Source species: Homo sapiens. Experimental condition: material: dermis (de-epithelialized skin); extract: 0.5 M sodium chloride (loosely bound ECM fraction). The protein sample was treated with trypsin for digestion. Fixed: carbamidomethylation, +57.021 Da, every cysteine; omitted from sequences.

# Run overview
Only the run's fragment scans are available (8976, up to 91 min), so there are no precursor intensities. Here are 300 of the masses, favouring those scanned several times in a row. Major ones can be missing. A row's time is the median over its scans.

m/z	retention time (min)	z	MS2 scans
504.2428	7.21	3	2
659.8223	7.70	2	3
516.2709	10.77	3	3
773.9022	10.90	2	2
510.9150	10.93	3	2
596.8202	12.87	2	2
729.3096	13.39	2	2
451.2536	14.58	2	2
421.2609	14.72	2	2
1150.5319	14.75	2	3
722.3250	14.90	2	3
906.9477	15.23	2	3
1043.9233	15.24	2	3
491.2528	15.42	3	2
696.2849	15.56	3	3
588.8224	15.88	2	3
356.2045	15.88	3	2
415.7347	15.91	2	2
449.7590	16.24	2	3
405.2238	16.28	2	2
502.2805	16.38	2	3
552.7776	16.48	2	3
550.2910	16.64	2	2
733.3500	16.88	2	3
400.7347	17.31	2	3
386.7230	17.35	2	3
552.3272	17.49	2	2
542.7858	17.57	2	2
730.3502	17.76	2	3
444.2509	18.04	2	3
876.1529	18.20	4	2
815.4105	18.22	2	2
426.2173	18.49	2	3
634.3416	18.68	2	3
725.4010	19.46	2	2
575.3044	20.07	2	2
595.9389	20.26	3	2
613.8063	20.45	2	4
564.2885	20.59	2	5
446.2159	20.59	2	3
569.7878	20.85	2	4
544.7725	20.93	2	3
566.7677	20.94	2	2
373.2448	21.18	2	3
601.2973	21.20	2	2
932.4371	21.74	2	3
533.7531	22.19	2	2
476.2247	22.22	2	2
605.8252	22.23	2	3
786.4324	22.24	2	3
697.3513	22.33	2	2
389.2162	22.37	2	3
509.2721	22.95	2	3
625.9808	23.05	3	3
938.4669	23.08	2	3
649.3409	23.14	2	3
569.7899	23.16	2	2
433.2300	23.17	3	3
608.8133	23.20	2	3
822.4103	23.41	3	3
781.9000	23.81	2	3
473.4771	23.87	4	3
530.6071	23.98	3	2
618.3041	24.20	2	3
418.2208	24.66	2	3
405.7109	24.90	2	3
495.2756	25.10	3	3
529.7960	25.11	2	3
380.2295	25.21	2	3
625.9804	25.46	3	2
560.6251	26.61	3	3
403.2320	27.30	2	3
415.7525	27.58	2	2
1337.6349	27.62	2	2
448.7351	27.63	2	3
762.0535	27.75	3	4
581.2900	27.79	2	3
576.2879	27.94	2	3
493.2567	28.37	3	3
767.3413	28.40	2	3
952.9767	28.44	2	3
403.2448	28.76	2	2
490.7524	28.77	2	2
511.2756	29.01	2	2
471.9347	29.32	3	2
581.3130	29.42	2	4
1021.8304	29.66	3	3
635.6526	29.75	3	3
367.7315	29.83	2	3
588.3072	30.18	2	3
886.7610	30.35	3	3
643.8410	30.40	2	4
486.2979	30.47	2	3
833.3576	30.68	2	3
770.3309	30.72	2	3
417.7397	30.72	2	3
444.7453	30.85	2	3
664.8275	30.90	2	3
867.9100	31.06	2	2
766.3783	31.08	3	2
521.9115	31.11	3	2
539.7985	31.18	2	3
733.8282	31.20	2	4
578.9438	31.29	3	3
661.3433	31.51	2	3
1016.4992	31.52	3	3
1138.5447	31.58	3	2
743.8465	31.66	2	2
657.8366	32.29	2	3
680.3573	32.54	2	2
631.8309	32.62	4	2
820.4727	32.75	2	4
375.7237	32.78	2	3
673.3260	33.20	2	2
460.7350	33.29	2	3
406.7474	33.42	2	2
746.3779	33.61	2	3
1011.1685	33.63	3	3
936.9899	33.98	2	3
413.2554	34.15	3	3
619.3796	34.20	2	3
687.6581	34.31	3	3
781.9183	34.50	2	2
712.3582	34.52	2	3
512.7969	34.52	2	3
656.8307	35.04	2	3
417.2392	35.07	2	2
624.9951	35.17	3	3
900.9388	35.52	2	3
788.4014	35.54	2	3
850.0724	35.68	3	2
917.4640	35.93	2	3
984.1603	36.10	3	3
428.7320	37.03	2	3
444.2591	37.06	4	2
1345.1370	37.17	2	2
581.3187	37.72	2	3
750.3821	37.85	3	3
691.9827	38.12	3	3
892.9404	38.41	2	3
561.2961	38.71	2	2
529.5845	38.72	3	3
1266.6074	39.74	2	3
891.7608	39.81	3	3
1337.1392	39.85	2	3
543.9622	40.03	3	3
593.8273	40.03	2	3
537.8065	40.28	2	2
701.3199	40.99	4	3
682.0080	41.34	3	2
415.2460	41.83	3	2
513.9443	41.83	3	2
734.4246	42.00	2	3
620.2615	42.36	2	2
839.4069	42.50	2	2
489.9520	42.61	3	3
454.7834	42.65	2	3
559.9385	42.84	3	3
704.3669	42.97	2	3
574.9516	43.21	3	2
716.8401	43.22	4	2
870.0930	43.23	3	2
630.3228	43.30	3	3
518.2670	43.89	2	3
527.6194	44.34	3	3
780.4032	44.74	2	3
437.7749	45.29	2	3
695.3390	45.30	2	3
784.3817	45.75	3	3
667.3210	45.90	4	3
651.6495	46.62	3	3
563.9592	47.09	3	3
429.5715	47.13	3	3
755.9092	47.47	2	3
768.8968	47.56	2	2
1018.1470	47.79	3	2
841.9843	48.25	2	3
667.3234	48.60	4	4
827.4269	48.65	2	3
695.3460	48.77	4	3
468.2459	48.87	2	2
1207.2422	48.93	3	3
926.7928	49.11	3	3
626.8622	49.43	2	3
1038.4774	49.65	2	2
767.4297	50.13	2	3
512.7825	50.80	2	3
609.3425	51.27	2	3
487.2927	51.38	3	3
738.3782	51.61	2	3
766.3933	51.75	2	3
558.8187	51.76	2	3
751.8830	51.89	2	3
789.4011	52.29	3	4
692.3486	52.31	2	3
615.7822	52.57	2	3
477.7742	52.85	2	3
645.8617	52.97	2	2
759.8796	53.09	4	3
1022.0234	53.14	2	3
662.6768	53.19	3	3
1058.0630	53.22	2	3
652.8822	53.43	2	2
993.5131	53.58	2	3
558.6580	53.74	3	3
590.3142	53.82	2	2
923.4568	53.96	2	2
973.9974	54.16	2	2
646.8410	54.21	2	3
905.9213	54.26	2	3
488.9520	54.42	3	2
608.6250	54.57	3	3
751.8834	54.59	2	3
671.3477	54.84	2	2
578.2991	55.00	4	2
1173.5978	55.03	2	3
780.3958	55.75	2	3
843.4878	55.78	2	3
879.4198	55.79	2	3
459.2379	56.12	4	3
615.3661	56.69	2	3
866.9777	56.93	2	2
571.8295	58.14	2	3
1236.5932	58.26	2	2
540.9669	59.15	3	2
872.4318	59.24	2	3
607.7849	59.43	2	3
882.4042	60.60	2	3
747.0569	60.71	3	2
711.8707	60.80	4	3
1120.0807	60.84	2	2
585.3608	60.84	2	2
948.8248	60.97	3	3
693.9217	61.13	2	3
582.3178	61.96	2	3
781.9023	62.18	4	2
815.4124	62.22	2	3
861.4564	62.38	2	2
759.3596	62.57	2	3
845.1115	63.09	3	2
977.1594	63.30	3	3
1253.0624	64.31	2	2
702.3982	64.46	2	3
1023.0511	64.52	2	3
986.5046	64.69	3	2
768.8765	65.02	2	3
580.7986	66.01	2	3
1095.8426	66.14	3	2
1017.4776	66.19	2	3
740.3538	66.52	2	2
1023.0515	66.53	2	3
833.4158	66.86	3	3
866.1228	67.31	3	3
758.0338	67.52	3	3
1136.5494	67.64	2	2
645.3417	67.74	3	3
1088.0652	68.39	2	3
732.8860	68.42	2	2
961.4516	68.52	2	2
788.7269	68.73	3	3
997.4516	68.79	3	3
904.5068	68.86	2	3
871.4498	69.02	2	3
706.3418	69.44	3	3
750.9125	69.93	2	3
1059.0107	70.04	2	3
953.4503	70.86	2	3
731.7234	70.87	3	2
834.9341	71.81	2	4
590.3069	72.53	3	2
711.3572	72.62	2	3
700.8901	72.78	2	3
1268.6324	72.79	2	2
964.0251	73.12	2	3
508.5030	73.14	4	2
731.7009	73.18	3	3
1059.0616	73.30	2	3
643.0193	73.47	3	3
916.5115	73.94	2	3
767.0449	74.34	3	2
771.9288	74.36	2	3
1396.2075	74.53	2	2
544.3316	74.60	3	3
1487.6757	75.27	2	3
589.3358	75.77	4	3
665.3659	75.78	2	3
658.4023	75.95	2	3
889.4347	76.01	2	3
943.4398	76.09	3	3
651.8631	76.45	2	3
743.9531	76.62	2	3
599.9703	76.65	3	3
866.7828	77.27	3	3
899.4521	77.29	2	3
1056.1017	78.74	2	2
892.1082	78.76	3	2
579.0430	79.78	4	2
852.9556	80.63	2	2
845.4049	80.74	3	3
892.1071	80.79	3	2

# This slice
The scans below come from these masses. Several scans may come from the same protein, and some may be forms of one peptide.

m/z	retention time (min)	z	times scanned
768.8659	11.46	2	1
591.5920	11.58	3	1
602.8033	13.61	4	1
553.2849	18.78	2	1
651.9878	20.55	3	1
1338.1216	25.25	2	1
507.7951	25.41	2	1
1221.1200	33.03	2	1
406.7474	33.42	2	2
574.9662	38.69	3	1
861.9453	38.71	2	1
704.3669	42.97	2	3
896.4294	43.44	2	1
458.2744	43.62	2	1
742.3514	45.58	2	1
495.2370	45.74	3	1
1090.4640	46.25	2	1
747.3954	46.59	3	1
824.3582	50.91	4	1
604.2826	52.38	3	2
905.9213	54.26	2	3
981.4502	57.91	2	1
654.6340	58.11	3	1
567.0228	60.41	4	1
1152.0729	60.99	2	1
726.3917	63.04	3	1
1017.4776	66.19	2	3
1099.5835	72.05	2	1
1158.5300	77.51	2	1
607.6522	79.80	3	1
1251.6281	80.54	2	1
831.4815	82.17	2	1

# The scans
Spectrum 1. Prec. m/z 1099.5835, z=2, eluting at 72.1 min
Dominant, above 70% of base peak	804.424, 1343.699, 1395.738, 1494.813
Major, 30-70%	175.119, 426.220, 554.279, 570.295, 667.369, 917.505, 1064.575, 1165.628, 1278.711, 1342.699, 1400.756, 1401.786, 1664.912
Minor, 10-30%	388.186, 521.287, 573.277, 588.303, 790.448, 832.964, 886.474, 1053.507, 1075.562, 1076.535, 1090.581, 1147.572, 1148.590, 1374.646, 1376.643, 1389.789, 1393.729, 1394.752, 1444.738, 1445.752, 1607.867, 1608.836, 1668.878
Assignment: LGSFEGLVN[+0.9840]LTFIHLQHNR with an M+2 precursor (highly likely, 90%)
Assignments: 175.12 y1, 426.22 y3, 554.28 y4, 667.37 y5, 804.42 y6, 917.51 y7, 1064.58 y8, 1148.59 y9-NH3, 1165.63 y9, 1278.71 y10, 1393.73 y11

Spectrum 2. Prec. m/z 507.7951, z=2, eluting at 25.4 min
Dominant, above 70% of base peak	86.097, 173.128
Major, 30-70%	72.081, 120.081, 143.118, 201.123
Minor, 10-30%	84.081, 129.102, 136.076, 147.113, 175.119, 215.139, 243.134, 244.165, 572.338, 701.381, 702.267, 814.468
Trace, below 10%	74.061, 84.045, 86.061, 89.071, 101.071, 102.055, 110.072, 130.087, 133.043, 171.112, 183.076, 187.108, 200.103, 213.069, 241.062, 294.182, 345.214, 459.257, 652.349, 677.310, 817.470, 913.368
Assignment: TVIEINTPK (almost certain, 99%)
Assignments: 72.08 V immonium, 74.06 a1, 84.05 E-H2O immonium, 84.08 K-NH3 immonium, 86.10 L/I immonium, 102.06 E immonium, 129.10 y1-H2O, 130.09 y1-NH3, 147.11 y1, 173.13 a2, 201.12 b2, 215.14 int IE-CO, 243.13 int IE, 244.17 y2, 345.21 y3, 459.26 y4, 572.34 y5, 701.38 y6, 814.47 y7

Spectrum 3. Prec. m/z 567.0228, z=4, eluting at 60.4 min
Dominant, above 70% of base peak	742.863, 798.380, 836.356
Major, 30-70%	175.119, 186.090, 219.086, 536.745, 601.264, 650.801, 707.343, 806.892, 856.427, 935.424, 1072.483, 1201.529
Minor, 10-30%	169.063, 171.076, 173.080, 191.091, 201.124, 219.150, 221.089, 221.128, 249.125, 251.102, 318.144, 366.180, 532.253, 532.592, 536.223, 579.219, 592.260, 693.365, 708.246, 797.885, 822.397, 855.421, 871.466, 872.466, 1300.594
Assignment: TN[+0.9840]STFVQALVEHVKEECDR with an M+2 precursor (highly likely, 85%); none of these (less likely, 15%)
Assignments: 175.12 y1, 221.13 int TF-CO, 249.13 int TF, 366.18 int VEH, 536.75 y8++, 579.22 y4, 592.26 y9-H2O++, 601.26 y9++, 650.80 y10++, 707.34 y11++, 742.86 y12++, 797.89 y13-H2O++, 798.38 y13-NH3++, 806.89 y13++, 836.36 y6, 856.43 y14++, 935.42 y7, 1072.48 y8, 1201.53 y9, 1300.59 y10

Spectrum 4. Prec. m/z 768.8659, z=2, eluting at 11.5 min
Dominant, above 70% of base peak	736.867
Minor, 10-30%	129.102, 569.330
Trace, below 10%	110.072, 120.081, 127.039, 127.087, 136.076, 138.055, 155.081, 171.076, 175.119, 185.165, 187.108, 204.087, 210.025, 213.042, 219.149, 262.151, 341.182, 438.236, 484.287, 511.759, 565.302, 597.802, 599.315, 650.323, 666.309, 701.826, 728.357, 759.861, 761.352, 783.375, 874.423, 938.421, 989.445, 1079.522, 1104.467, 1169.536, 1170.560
Assignment: IVRDDM[+15.9949]LCAGNTR (highly likely, 90%)
Assignments: 175.12 y1, 185.17 a2, 484.29 b4, 599.32 b5, 736.87 precursor-CH4SO++, 759.86 precursor-H2O++, 874.42 y8-CH4SO, 938.42 y8, 989.45 y9-CH4SO, 1104.47 y10-CH4SO

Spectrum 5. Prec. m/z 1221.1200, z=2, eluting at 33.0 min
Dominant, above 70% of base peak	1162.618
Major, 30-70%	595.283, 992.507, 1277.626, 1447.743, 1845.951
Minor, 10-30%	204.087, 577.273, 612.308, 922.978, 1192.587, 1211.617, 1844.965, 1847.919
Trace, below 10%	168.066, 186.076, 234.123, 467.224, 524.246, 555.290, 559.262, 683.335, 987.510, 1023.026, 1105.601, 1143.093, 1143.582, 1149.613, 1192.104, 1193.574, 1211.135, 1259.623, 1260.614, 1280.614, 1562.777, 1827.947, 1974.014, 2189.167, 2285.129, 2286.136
Assignment: GARGPTGKPGPKGTSGGDGPPGPPGER (about even, 60%); none of these (about even, 40%)
Assignments: 555.29 y5, 595.28 y6-NH3, 612.31 y6, 922.98 y20++, 992.51 b23++, 1192.59 y26++, 1562.78 y17

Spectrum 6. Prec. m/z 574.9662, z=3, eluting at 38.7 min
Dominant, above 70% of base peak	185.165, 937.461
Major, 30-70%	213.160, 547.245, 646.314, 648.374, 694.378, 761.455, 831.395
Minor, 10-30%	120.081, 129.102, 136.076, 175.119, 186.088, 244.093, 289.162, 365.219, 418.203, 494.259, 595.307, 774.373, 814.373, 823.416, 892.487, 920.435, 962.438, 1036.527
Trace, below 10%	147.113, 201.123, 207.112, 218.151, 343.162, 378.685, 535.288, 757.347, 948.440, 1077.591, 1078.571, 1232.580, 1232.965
Assignment: KGVSYLLMGQVEENR (almost certain, 99%)
Assignments: 136.08 Y immonium, 175.12 y1, 186.09 int GQ, 244.09 int EN, 289.16 y2, 378.69 y6-H2O++, 418.20 y3, 535.29 b5, 547.25 y4, 646.31 y5, 648.37 b6, 757.35 y6-NH3, 761.46 b7, 774.37 y6, 814.37 y7-NH3, 831.40 y7, 892.49 b8, 962.44 y8, 1077.59 b10

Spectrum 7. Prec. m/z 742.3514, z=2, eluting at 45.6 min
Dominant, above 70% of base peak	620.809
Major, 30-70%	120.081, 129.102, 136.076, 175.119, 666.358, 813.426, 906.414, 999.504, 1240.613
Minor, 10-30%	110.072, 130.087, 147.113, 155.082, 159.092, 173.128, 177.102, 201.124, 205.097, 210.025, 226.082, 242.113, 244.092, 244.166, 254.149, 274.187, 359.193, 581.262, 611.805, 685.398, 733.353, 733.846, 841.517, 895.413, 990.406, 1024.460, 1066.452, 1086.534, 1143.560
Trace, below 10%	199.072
Assignment: ENPGSWFSEFKR (almost certain, 99%)
Assignments: 120.08 F immonium, 155.08 int PG, 159.09 W immonium, 175.12 y1, 226.08 b2-H2O, 242.11 int PGS, 244.09 b2, 611.81 y10-H2O++, 620.81 y10++, 666.36 y5, 733.35 precursor-H2O++, 733.85 precursor-NH3++, 813.43 y6, 999.50 y7, 1086.53 y8, 1143.56 y9, 1240.61 y10

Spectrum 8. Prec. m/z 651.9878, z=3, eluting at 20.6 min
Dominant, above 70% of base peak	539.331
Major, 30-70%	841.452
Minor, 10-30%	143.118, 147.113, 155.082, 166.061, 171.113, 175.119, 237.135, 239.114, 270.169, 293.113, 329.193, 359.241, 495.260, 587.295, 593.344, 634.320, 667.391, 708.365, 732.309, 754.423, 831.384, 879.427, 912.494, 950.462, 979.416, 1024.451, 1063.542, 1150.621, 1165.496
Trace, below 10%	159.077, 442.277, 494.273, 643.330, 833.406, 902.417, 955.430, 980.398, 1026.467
Assignment: VASVHVDCSSASSQPLGPR (almost certain, 99%)
Assignments: 143.12 a2, 155.08 int GP, 159.08 int AS, 171.11 b2, 175.12 y1, 237.14 int VH, 270.17 y5++, 329.19 y3, 442.28 y4, 494.27 b5, 539.33 y5, 593.34 b6, 667.39 y6, 708.37 b7, 754.42 y7, 841.45 y8, 912.49 y9, 955.43 b9, 1024.45 b10-H2O

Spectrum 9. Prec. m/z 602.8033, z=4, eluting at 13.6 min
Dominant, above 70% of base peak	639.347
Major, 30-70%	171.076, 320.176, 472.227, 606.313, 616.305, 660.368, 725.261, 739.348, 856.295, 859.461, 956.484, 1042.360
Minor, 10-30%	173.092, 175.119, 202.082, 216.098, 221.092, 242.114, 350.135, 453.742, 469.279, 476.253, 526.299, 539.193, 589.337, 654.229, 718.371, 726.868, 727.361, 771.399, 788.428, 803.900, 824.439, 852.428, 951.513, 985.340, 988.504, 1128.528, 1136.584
Assignment: unassigned

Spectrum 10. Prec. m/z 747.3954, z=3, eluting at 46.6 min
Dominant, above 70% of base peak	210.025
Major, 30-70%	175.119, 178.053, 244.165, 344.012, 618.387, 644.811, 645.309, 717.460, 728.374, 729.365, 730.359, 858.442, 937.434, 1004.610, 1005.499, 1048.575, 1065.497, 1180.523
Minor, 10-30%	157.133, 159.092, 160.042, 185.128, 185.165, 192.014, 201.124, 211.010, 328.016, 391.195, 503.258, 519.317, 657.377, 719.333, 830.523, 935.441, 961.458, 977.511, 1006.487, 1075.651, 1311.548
Assignment: RTGTLQSNFCASSLVVTATVK (highly likely, 90%)
Assignments: 201.12 y4-NH3++, 503.26 b9++, 519.32 y5, 618.39 y6, 657.38 b6, 717.46 y7, 830.52 y8, 858.44 b8, 1004.61 y10, 1005.50 b9, 1075.65 y11

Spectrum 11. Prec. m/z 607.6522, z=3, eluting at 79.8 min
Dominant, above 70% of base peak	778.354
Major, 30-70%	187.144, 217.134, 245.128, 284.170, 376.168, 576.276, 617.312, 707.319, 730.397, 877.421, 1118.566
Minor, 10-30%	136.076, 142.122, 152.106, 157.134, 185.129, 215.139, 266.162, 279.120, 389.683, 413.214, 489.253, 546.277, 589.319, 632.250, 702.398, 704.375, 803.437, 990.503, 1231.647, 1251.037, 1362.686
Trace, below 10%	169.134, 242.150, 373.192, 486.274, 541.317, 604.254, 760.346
Assignment: LTPFMLGALVAMYEHK (almost certain, 99%)
Assignments: 136.08 Y immonium, 157.13 int AL-CO, 185.13 int AL, 187.14 a2, 215.14 b2, 217.13 int PF-CO, 242.15 int LGA, 245.13 int PF, 266.16 y2-H2O, 284.17 y2, 373.19 int MLGA, 376.17 int PFM, 389.68 y6++, 413.21 y3, 489.25 int PFML, 546.28 int PFMLG, 576.28 y4, 617.31 int PFMLGA, 707.32 y5, 760.35 y6-H2O, 778.35 y6, 877.42 y7, 990.50 y8, 1118.57 y10, 1231.65 y11, 1362.69 y12

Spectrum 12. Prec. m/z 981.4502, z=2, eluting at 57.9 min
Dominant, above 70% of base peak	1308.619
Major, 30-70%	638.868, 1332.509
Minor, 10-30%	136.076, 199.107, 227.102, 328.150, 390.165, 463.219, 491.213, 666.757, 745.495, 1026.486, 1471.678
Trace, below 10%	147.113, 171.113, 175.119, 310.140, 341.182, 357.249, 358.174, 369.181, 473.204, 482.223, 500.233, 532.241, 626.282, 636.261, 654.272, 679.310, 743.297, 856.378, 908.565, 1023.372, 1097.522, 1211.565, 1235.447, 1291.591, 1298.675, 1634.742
Assignment: TPEYYPNAGLIMNYCR (almost certain, 99%)
Assignments: 136.08 Y immonium, 171.11 a2, 175.12 y1, 199.11 b2, 227.10 int PE, 310.14 b3-H2O, 328.15 b3, 390.17 int PEY, 463.22 a4, 473.20 b4-H2O, 491.21 b4, 626.28 a5, 636.26 b5-H2O, 654.27 b5, 743.30 y5, 856.38 y6, 1026.49 y8, 1097.52 y9, 1211.57 y10, 1291.59 y11-NH3, 1308.62 y11, 1471.68 y12, 1634.74 y13

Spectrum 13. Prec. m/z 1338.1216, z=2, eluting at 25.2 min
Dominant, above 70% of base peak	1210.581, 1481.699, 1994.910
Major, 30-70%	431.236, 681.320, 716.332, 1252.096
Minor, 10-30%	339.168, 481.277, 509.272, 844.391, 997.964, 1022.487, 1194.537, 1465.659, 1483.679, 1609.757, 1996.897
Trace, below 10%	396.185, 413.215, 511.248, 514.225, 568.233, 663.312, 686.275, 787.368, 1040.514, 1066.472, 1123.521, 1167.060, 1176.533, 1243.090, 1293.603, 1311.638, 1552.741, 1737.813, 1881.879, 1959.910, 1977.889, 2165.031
Assignment: GDP[+15.9949]GPAGLP[+15.9949]GSQGAP[+15.9949]GTP[+15.9949]GPVGAP[+15.9949]GDAGQR (more likely than not, 70%); none of these (less likely, 30%)
Assignments: 339.17 int P[+15.9949]GPA, 396.19 int P[+15.9949]GPAG, 431.24 y4, 509.27 int P[+15.9949]GPAGL, 514.23 int P[+15.9949]GSQGA, 568.23 b7, 663.31 b8-H2O, 681.32 b8, 716.33 y7, 787.37 y8, 844.39 y9, 997.96 y22++, 1040.51 y11, 1066.47 b12, 1167.06 y26++, 1176.53 b14-H2O, 1194.54 b14, 1210.58 y13, 1243.09 y28-H2O++, 1252.10 y28++, 1311.64 y14, 1465.66 b17, 1481.70 y16, 1552.74 y17, 1609.76 y18, 1737.81 y19, 1881.88 y21, 1959.91 b23, 1977.89 y22-NH3, 1994.91 y22, 2165.03 y24

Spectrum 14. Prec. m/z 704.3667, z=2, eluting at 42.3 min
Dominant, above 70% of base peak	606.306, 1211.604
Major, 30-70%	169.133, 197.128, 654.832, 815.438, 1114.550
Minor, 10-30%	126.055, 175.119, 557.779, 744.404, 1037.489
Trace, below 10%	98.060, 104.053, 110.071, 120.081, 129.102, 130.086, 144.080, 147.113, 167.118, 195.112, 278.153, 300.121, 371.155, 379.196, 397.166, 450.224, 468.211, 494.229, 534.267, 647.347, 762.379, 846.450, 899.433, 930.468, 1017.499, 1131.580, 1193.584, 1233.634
Assignment: VPPPSDAPLPFDR (almost certain, 99%)
Assignments: 120.08 F immonium, 167.12 int PP-CO, 169.13 a2, 175.12 y1, 195.11 int PP, 197.13 b2, 300.12 int PSD, 371.16 int PSDA, 379.20 int PPPS, 468.21 int PPSDA, 534.27 y4, 557.78 y10++, 606.31 y11++, 647.35 y5, 654.83 y12++, 744.40 y6, 815.44 y7, 930.47 y8, 1017.50 y9, 1114.55 y10, 1193.58 y11-H2O, 1211.60 y11

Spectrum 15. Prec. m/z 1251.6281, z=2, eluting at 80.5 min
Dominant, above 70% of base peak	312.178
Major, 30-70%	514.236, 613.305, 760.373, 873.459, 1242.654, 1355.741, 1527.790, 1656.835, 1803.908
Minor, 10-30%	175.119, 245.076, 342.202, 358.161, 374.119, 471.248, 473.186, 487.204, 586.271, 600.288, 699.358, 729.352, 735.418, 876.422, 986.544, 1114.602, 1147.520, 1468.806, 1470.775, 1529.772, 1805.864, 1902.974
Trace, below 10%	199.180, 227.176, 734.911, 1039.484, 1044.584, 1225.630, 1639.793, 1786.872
Assignment: ILDEEVFEGDIQQLLFVSDHR (almost certain, 99%)
Assignments: 175.12 y1, 199.18 a2, 227.18 b2, 245.08 int DE, 312.18 y2, 342.20 b3, 358.16 int LDE, 374.12 int DEE, 471.25 b4, 473.19 int DEEV, 487.20 int LDEE, 514.24 y4, 600.29 b5, 613.31 y5, 699.36 b6, 760.37 y6, 873.46 y7, 986.54 y8, 1114.60 y9, 1147.52 b10, 1225.63 y10-NH3, 1242.65 y10, 1355.74 y11, 1470.78 y12, 1527.79 y13, 1639.79 y14-NH3, 1656.84 y14, 1786.87 y15-NH3, 1803.91 y15, 1902.97 y16

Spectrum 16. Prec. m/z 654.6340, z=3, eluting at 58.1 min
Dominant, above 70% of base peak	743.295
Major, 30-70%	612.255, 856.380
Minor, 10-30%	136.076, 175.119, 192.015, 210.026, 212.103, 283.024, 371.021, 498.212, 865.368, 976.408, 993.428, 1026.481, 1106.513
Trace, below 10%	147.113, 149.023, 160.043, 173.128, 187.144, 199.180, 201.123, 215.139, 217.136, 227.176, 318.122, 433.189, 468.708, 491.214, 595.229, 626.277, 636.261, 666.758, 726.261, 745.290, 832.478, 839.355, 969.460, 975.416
Same neutral mass as scan 12, at another charge and at about the same time. Recurring here: scan 12's b4, y1, y5, y6 and y8.
Assignment: TPEYYPNAGLIMNYCR (almost certain, 99%)
Assignments: 136.08 Y immonium, 175.12 y1, 199.18 int LI-CO, 212.10 int PN, 227.18 int LI, 318.12 y2-NH3, 491.21 b4, 498.21 y3, 595.23 y4-NH3, 612.26 y4, 636.26 b5-H2O, 726.26 y5-NH3, 743.30 y5, 839.36 y6-NH3, 856.38 y6, 865.37 b7, 969.46 y7, 975.42 b9-H2O, 976.41 b9-NH3, 993.43 b9, 1026.48 y8, 1106.51 b10

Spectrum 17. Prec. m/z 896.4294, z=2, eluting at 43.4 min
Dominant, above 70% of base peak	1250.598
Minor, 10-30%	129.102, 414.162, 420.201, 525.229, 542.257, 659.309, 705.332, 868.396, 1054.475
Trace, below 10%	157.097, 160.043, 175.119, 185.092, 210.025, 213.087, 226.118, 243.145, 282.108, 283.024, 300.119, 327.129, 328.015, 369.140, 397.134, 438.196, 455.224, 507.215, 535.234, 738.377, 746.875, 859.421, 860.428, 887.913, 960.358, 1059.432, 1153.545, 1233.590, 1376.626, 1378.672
Assignment: SPDNKPVWYGLDMNR (almost certain, 99%)
Assignments: 157.10 a2, 175.12 y1, 185.09 b2, 213.09 int PD, 243.15 int NK, 282.11 b3-H2O, 300.12 b3, 327.13 int PDN, 397.13 b4-NH3, 414.16 b4, 420.20 y3, 455.22 int PDNK, 525.23 b5-NH3, 535.23 y4, 542.26 b5, 705.33 y6, 738.38 b7, 746.88 y12++, 868.40 y7, 887.91 precursor-NH3++, 1054.48 y8, 1153.55 y9, 1250.60 y10

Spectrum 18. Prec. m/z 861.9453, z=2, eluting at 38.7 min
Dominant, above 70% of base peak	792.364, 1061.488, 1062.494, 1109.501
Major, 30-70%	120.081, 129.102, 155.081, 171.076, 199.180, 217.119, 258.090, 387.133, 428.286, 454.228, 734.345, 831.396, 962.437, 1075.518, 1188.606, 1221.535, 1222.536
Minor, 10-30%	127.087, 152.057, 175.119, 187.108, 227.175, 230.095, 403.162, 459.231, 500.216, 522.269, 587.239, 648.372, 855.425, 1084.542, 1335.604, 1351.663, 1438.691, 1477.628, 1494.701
Same neutral mass as scan 6, at another charge and at about the same time. Recurring here: scan 6's b6, y1, y7 and y8.
Assignment: KGVSYLLMGQVEENR (almost certain, 99%)
Assignments: 175.12 y1, 648.37 b6, 831.40 y7, 962.44 y8, 1075.52 y9, 1188.61 y10, 1351.66 y11, 1438.69 y12

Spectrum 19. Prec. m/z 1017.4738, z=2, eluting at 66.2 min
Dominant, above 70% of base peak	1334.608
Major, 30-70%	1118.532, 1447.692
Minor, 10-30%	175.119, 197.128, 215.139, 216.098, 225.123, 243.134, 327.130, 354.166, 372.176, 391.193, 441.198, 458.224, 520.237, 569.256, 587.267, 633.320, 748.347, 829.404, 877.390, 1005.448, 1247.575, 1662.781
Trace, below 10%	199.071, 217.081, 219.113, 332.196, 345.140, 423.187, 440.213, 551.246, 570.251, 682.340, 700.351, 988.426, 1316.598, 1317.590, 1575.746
Assignment: ELESQISELQEDLESER (highly likely, 90%)
Assignments: 175.12 y1, 199.07 int ES-H2O, 215.14 a2, 216.10 int SQ, 217.08 int ES, 225.12 b2-H2O, 243.13 b2, 327.13 int ESQ-H2O, 345.14 int ESQ, 354.17 b3-H2O, 372.18 b3, 391.19 y3, 441.20 b4-H2O, 458.22 int LESQ, 520.24 y4, 569.26 b5-H2O, 587.27 b5, 633.32 y5, 682.34 b6-H2O, 700.35 b6, 748.35 y6, 877.39 y7, 988.43 y8-NH3, 1005.45 y8, 1118.53 y9, 1247.58 y10, 1316.60 y11-H2O, 1317.59 y11-NH3, 1334.61 y11, 1447.69 y12, 1575.75 y13, 1662.78 y14

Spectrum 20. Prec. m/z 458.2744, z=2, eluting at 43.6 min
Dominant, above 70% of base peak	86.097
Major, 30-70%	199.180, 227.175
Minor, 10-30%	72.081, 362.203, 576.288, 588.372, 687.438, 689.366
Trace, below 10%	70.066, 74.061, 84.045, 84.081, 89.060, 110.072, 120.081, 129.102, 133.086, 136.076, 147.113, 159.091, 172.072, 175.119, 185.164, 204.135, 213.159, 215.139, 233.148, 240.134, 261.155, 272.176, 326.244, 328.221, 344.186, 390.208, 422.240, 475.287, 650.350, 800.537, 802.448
Assignment: LLLWSQR (almost certain, 99%)
Assignments: 84.05 Q-NH3 immonium, 86.10 L/I immonium, 159.09 W immonium, 175.12 y1, 199.18 a2, 227.18 b2, 390.21 y3, 576.29 y4, 689.37 y5, 802.45 y6

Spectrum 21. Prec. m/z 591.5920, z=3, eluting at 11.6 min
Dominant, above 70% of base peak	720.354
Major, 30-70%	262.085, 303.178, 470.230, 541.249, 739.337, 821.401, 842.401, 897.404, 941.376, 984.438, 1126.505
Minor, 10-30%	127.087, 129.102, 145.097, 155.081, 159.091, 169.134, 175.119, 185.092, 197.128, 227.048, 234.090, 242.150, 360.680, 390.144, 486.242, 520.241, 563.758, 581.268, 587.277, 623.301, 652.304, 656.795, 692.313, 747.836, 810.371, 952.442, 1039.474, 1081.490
Assignment: TCQAWSSMTPHSHSR (almost certain, 99%)
Assignments: 159.09 W immonium, 175.12 y1, 234.09 a2, 262.09 b2, 360.68 y6++, 390.14 b3, 486.24 y4, 520.24 y9++, 563.76 y10++, 623.30 y5, 656.80 y11++, 692.31 y12++, 720.35 y6, 747.84 y13-NH3++, 821.40 y7, 952.44 y8, 1039.47 y9, 1126.51 y10

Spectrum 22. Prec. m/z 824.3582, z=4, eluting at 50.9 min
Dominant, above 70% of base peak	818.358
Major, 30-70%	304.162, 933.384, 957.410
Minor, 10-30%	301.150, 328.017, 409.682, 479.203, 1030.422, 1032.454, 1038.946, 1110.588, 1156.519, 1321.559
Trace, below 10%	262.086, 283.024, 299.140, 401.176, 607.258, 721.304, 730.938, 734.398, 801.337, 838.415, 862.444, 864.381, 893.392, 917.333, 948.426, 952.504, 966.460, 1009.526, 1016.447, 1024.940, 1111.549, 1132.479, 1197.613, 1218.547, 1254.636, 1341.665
Assignment: TCKDLQLCHPDFPDGEYWVDPNQGCSR (highly likely, 90%)
Assignments: 262.09 b2, 409.68 y7++, 479.20 y4, 607.26 y5, 721.30 y6, 801.34 y7-NH3, 818.36 y7, 864.38 b14++, 933.38 y8, 957.41 b16++, 1030.42 b17-NH3++, 1032.45 y9, 1038.95 b17++, 1156.52 b9

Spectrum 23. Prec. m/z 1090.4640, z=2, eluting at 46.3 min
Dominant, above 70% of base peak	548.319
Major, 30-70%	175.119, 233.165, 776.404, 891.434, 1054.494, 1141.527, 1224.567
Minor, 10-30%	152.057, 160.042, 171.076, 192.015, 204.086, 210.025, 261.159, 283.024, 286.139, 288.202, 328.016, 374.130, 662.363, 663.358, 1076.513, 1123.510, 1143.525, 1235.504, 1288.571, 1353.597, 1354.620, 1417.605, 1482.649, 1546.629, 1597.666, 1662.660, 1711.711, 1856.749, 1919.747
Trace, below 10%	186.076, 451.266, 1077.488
Assignment: FLGSNDEEM[+15.9949]SYDNNPYIR (almost certain, 99%)
Assignments: 175.12 y1, 233.17 a2, 261.16 b2, 288.20 y2, 374.13 int GSND, 451.27 y3, 548.32 y4, 662.36 y5, 776.40 y6, 891.43 y7, 1054.49 y8, 1123.51 y9-H2O, 1141.53 y9, 1224.57 y10-CH4SO, 1288.57 y10, 1353.60 y11-CH4SO, 1417.61 y11, 1482.65 y12-CH4SO, 1597.67 y13-CH4SO, 1711.71 y14-CH4SO

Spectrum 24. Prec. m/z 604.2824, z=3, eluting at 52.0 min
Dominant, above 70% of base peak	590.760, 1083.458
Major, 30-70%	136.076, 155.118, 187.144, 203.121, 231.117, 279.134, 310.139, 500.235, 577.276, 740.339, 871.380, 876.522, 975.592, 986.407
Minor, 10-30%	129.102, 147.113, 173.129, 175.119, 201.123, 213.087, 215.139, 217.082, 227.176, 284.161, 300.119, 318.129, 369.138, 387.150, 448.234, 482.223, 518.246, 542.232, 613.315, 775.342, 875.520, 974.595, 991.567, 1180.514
Assignment: ISETSLPPDMYECLR (almost certain, 99%)
Assignments: 136.08 Y immonium, 173.13 a2, 175.12 y1, 201.12 b2, 213.09 int PD, 217.08 int SE, 300.12 int SET-H2O, 310.14 int PPD, 318.13 int SET, 448.23 y3, 500.24 b5-H2O, 518.25 b5, 542.23 y8++, 577.28 y4, 590.76 y9++, 613.32 b6-H2O, 740.34 y5, 871.38 y6, 986.41 y7, 1083.46 y8, 1180.51 y9

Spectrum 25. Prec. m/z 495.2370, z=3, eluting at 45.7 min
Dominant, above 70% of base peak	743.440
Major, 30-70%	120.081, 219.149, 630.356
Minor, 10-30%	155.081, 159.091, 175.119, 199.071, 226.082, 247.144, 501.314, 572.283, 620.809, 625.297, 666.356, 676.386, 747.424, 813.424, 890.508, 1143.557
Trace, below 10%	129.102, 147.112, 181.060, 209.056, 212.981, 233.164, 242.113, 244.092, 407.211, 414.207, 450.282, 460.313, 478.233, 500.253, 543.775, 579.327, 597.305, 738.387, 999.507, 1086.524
Same neutral mass as scan 7, in a different charge state and at about the same time. Recurring here: scan 7's b2, y1, y5, y6, y7, y8, y9 and y10++.
Assignment: ENPGSWFSEFKR (almost certain, 99%)
Assignments: 120.08 F immonium, 159.09 W immonium, 175.12 y1, 226.08 b2-H2O, 242.11 int PGS, 244.09 b2, 407.21 y6++, 414.21 y10+++, 450.28 y3, 500.25 y7++, 543.78 y8++, 572.28 y9++, 579.33 y4, 620.81 y10++, 666.36 y5, 813.42 y6, 999.51 y7, 1086.52 y8, 1143.56 y9
Likely co-fragmented peptide: VFLENVIR/2 at m/z 495.29, with 247.14 b2, 501.31 y4, 630.36 y5, 743.44 y6, 890.51 y7

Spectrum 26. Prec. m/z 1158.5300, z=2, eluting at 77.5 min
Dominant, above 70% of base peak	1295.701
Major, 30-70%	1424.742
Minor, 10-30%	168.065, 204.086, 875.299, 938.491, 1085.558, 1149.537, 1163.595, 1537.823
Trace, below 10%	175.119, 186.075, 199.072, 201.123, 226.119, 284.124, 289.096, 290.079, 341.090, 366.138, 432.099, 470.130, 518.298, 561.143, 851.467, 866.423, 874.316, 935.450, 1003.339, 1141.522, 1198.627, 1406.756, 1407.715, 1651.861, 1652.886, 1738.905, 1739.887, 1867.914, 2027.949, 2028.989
Assignment: QCCESNLEPLFSGYIETLR (almost certain, 99%)
Assignments: 175.12 y1, 289.10 b2, 290.08 int CE, 432.10 b3-NH3, 518.30 y4, 561.14 b4-NH3, 851.47 y7, 874.32 b7-H2O, 875.30 b7-NH3, 938.49 y8, 1085.56 y9, 1149.54 precursor-H2O++, 1198.63 y10, 1295.70 y11, 1406.76 y12-H2O, 1407.72 y12-NH3, 1424.74 y12, 1537.82 y13, 1651.86 y14, 1738.91 y15, 1867.91 y16, 2027.95 y17

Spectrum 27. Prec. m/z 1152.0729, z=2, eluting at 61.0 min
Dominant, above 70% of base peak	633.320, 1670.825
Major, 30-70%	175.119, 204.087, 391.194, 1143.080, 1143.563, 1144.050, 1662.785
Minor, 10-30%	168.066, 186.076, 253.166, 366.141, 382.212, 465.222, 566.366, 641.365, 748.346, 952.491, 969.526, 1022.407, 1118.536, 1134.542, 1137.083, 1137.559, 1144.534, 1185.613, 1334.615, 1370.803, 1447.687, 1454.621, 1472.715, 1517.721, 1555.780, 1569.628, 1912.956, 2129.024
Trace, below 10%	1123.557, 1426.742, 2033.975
Against scan 19, this peptide measures about 269.20 Da heavier. The peaks in common include scan 19's y1, y3, y5, y6, y9, y11, y12 and y14. Moved by the same mass: that scan's b3 to 641.37 (b5 here).
Assignment: IRELESQISELQEDLESER (almost certain, 99%)
Assignments: 175.12 y1, 253.17 b2-NH3, 382.21 b3-NH3, 391.19 y3, 633.32 y5, 641.37 b5, 748.35 y6, 969.53 b8, 1118.54 y9, 1143.08 precursor-H2O++, 1143.56 precursor-NH3++, 1185.61 b10, 1334.62 y11, 1426.74 b12, 1447.69 y12, 1555.78 b13, 1662.79 y14, 1670.83 b14, 1912.96 b16, 2033.98 y17, 2129.02 b18

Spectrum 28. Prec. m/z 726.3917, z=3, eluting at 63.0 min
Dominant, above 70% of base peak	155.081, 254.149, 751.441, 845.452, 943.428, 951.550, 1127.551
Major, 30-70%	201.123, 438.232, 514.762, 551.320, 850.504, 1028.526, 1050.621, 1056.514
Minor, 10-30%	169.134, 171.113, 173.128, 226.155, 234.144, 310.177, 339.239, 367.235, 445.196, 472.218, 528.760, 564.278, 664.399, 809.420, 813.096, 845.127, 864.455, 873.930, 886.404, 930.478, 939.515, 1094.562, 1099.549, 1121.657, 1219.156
Assignment: SMVREPGEGLAVTVSLIGAYK (almost certain, 99%)
Assignments: 155.08 int PG, 171.11 int GL, 173.13 int VT-CO, 201.12 int VT, 310.18 y2, 438.23 y4, 472.22 b9++, 528.76 b10++, 551.32 y5, 564.28 b11++, 664.40 y6, 751.44 y7, 850.50 y8, 886.40 b8, 943.43 b9, 951.55 y9, 1050.62 y10, 1056.51 b10, 1099.55 a11, 1121.66 y11, 1127.55 b11

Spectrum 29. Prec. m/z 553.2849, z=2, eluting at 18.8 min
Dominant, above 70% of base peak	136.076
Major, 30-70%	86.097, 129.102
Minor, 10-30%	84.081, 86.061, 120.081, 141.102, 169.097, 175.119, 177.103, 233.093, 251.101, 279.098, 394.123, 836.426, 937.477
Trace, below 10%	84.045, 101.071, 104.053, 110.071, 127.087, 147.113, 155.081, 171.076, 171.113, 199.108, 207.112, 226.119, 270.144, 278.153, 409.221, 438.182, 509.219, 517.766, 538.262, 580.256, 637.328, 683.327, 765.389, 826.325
Assignment: APTAQVESFR (almost certain, 99%)
Assignments: 84.05 E-H2O immonium, 101.07 Q immonium, 120.08 F immonium, 141.10 a2, 169.10 b2, 175.12 y1, 270.14 b3, 409.22 y3, 517.77 y9++, 538.26 y4, 637.33 y5, 765.39 y6, 836.43 y7, 937.48 y8
Likely co-fragmented peptide: YDDMAACMK/2 at m/z 552.71, with 147.11 y1, 278.15 y2, 279.10 b2, 394.12 b3, 438.18 y3, 509.22 y4, 580.26 y5, 826.33 y7

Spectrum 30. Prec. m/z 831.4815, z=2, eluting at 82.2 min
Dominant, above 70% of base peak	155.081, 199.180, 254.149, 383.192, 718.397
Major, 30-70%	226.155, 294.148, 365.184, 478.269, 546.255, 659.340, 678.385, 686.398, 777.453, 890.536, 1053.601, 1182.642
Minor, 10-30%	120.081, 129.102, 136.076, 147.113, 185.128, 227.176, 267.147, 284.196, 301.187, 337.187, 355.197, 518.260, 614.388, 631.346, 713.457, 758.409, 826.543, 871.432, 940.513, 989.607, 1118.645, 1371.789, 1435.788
Assignment: LIPGVEYLVSIIAM[+15.9949]K (almost certain, 99%)
Assignments: 129.10 y1-H2O, 136.08 Y immonium, 147.11 y1, 155.08 int PG, 185.13 int IA, 199.18 a2, 227.18 b2, 254.15 int PGV, 294.15 y2, 301.19 y3-CH4SO, 365.18 y3, 383.19 int PGVE, 478.27 y4, 546.26 int PGVEY, 614.39 y6-CH4SO, 659.34 int PGVEYL, 678.39 y6, 686.40 y13-CH4SO++, 713.46 y7-CH4SO, 718.40 y13++, 777.45 y7, 826.54 y8-CH4SO, 890.54 y8, 989.61 y9-CH4SO, 1053.60 y9, 1118.65 y10-CH4SO, 1182.64 y10, 1371.79 y13-CH4SO, 1435.79 y13

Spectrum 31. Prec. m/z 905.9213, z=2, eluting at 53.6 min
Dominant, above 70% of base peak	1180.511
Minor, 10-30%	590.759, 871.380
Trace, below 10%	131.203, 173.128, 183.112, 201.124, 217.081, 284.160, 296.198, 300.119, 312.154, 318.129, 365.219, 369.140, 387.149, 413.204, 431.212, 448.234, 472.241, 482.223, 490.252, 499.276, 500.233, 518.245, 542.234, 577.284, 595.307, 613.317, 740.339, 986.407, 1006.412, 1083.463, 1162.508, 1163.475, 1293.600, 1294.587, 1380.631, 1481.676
The same neutral mass as scan 24, at another charge, but 2 min later. Recurring here: scan 24's y4, y5, y6, y7, y8, y8++, y9 and y9++.
Assignment: ISETSLPPDMYECLR (almost certain, 99%)
Assignments: 173.13 a2, 183.11 b2-H2O, 201.12 b2, 217.08 int SE, 300.12 int SET-H2O, 312.15 b3-H2O, 318.13 int SET, 413.20 b4-H2O, 431.21 b4, 448.23 y3, 490.25 a5, 500.23 b5-H2O, 518.25 b5, 542.23 y8++, 577.28 y4, 590.76 y9++, 613.32 b6-H2O, 740.34 y5, 871.38 y6, 986.41 y7, 1083.46 y8, 1162.51 y9-H2O, 1163.48 y9-NH3, 1180.51 y9, 1293.60 y10, 1380.63 y11, 1481.68 y12

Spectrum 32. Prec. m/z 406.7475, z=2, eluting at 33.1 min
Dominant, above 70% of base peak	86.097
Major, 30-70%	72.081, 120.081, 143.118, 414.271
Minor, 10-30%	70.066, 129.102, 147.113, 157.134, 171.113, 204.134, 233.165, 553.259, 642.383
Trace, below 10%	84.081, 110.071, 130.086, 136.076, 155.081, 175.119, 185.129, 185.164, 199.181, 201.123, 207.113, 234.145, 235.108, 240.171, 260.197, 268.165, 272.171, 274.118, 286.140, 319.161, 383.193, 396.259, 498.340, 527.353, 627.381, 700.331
Assignment: AVDIPGLK (almost certain, 99%)
Assignments: 70.07 P immonium, 72.08 V immonium, 84.08 K-NH3 immonium, 86.10 L/I immonium, 129.10 y1-H2O, 130.09 y1-NH3, 143.12 a2, 147.11 y1, 155.08 int PG, 171.11 b2, 260.20 y2, 268.17 int IPG, 286.14 b3, 383.19 int DIPG, 396.26 y4-H2O, 414.27 y4, 527.35 y5, 642.38 y6

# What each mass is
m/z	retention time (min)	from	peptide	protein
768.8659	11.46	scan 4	IVRDDM[+15.9949]LCAGNTR	TPSB2 (or a close relative)
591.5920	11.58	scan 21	TCQAWSSMTPHSHSR	LPA
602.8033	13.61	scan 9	unknown	-
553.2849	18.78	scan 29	APTAQVESFR	TNC
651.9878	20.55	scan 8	VASVHVDCSSASSQPLGPR	COL16A1
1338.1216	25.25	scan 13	GDP[+15.9949]GPAGLP[+15.9949]GSQGAP[+15.9949]GTP[+15.9949]GPVGAP[+15.9949]GDAGQR (uncertain)	COL5A2, if the peptide is right
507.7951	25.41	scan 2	TVIEINTPK	COL11A1
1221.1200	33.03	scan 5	GARGPTGKPGPKGTSGGDGPPGPPGER (uncertain)	COL11A1, if the peptide is right
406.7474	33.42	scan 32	AVDIPGLK	TNC
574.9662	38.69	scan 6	KGVSYLLMGQVEENR	PCOLCE
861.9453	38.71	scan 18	KGVSYLLMGQVEENR	PCOLCE
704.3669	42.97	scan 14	VPPPSDAPLPFDR	C1QTNF5
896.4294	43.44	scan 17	SPDNKPVWYGLDMNR	COL5A2
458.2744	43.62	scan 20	LLLWSQR	PLEC
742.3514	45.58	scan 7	ENPGSWFSEFKR	COL5A1
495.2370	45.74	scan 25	ENPGSWFSEFKR	COL5A1
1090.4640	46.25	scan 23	FLGSNDEEM[+15.9949]SYDNNPYIR	COL5A1
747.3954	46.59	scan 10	RTGTLQSNFCASSLVVTATVK	PCOLCE
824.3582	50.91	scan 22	TCKDLQLCHPDFPDGEYWVDPNQGCSR	COL5A1
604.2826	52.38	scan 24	ISETSLPPDMYECLR	LUM
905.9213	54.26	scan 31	ISETSLPPDMYECLR	LUM
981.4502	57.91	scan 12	TPEYYPNAGLIMNYCR	LPA
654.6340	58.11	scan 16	TPEYYPNAGLIMNYCR	LPA
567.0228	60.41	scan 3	TN[+0.9840]STFVQALVEHVKEECDR with an M+2 precursor	PSAP
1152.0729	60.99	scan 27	IRELESQISELQEDLESER	MYH9
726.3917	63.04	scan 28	SMVREPGEGLAVTVSLIGAYK	PCOLCE
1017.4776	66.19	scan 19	ELESQISELQEDLESER	MYH9
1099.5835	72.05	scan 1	LGSFEGLVN[+0.9840]LTFIHLQHNR with an M+2 precursor	LUM
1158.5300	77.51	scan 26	QCCESNLEPLFSGYIETLR	-
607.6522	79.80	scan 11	LTPFMLGALVAMYEHK	GPI
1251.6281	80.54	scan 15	ILDEEVFEGDIQQLLFVSDHR	COL5A1
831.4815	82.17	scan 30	LIPGVEYLVSIIAM[+15.9949]K	TNC

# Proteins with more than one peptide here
- Scans 1, 24 and 31: 2 peptides of Lumican (LUM, P51884). These scans cover residues 152-170 and 316-330 of its 338 residues.
- Scans 6, 10, 18 and 28: 3 peptides of Procollagen C-endopeptidase enhancer 1 (PCOLCE, Q15113). These scans cover residues 324-365 and 394-408 of its 449 residues.
- Scans 7, 15, 22, 23 and 25: 4 peptides of Collagen alpha-1(V) chain (COL5A1, P20908). These scans cover residues 211-231, 1638-1664, 1698-1709 and 1766-1783 of its 1838 residues.
- Scans 12, 16 and 21: 2 peptides of Apolipoprotein(a) (LPA, P08519). These scans cover residues 162-192 of its 2040 residues.
- Scans 19 and 27: 2 peptides of Myosin-9 (MYH9, P35579). These scans cover residues 1106-1124 of its 1960 residues.
- Scans 29, 30 and 32: 3 peptides of Tenascin (TNC, P24821). These scans cover residues 1128-1135, 1732-1741 and 1769-1783 of its 2201 residues.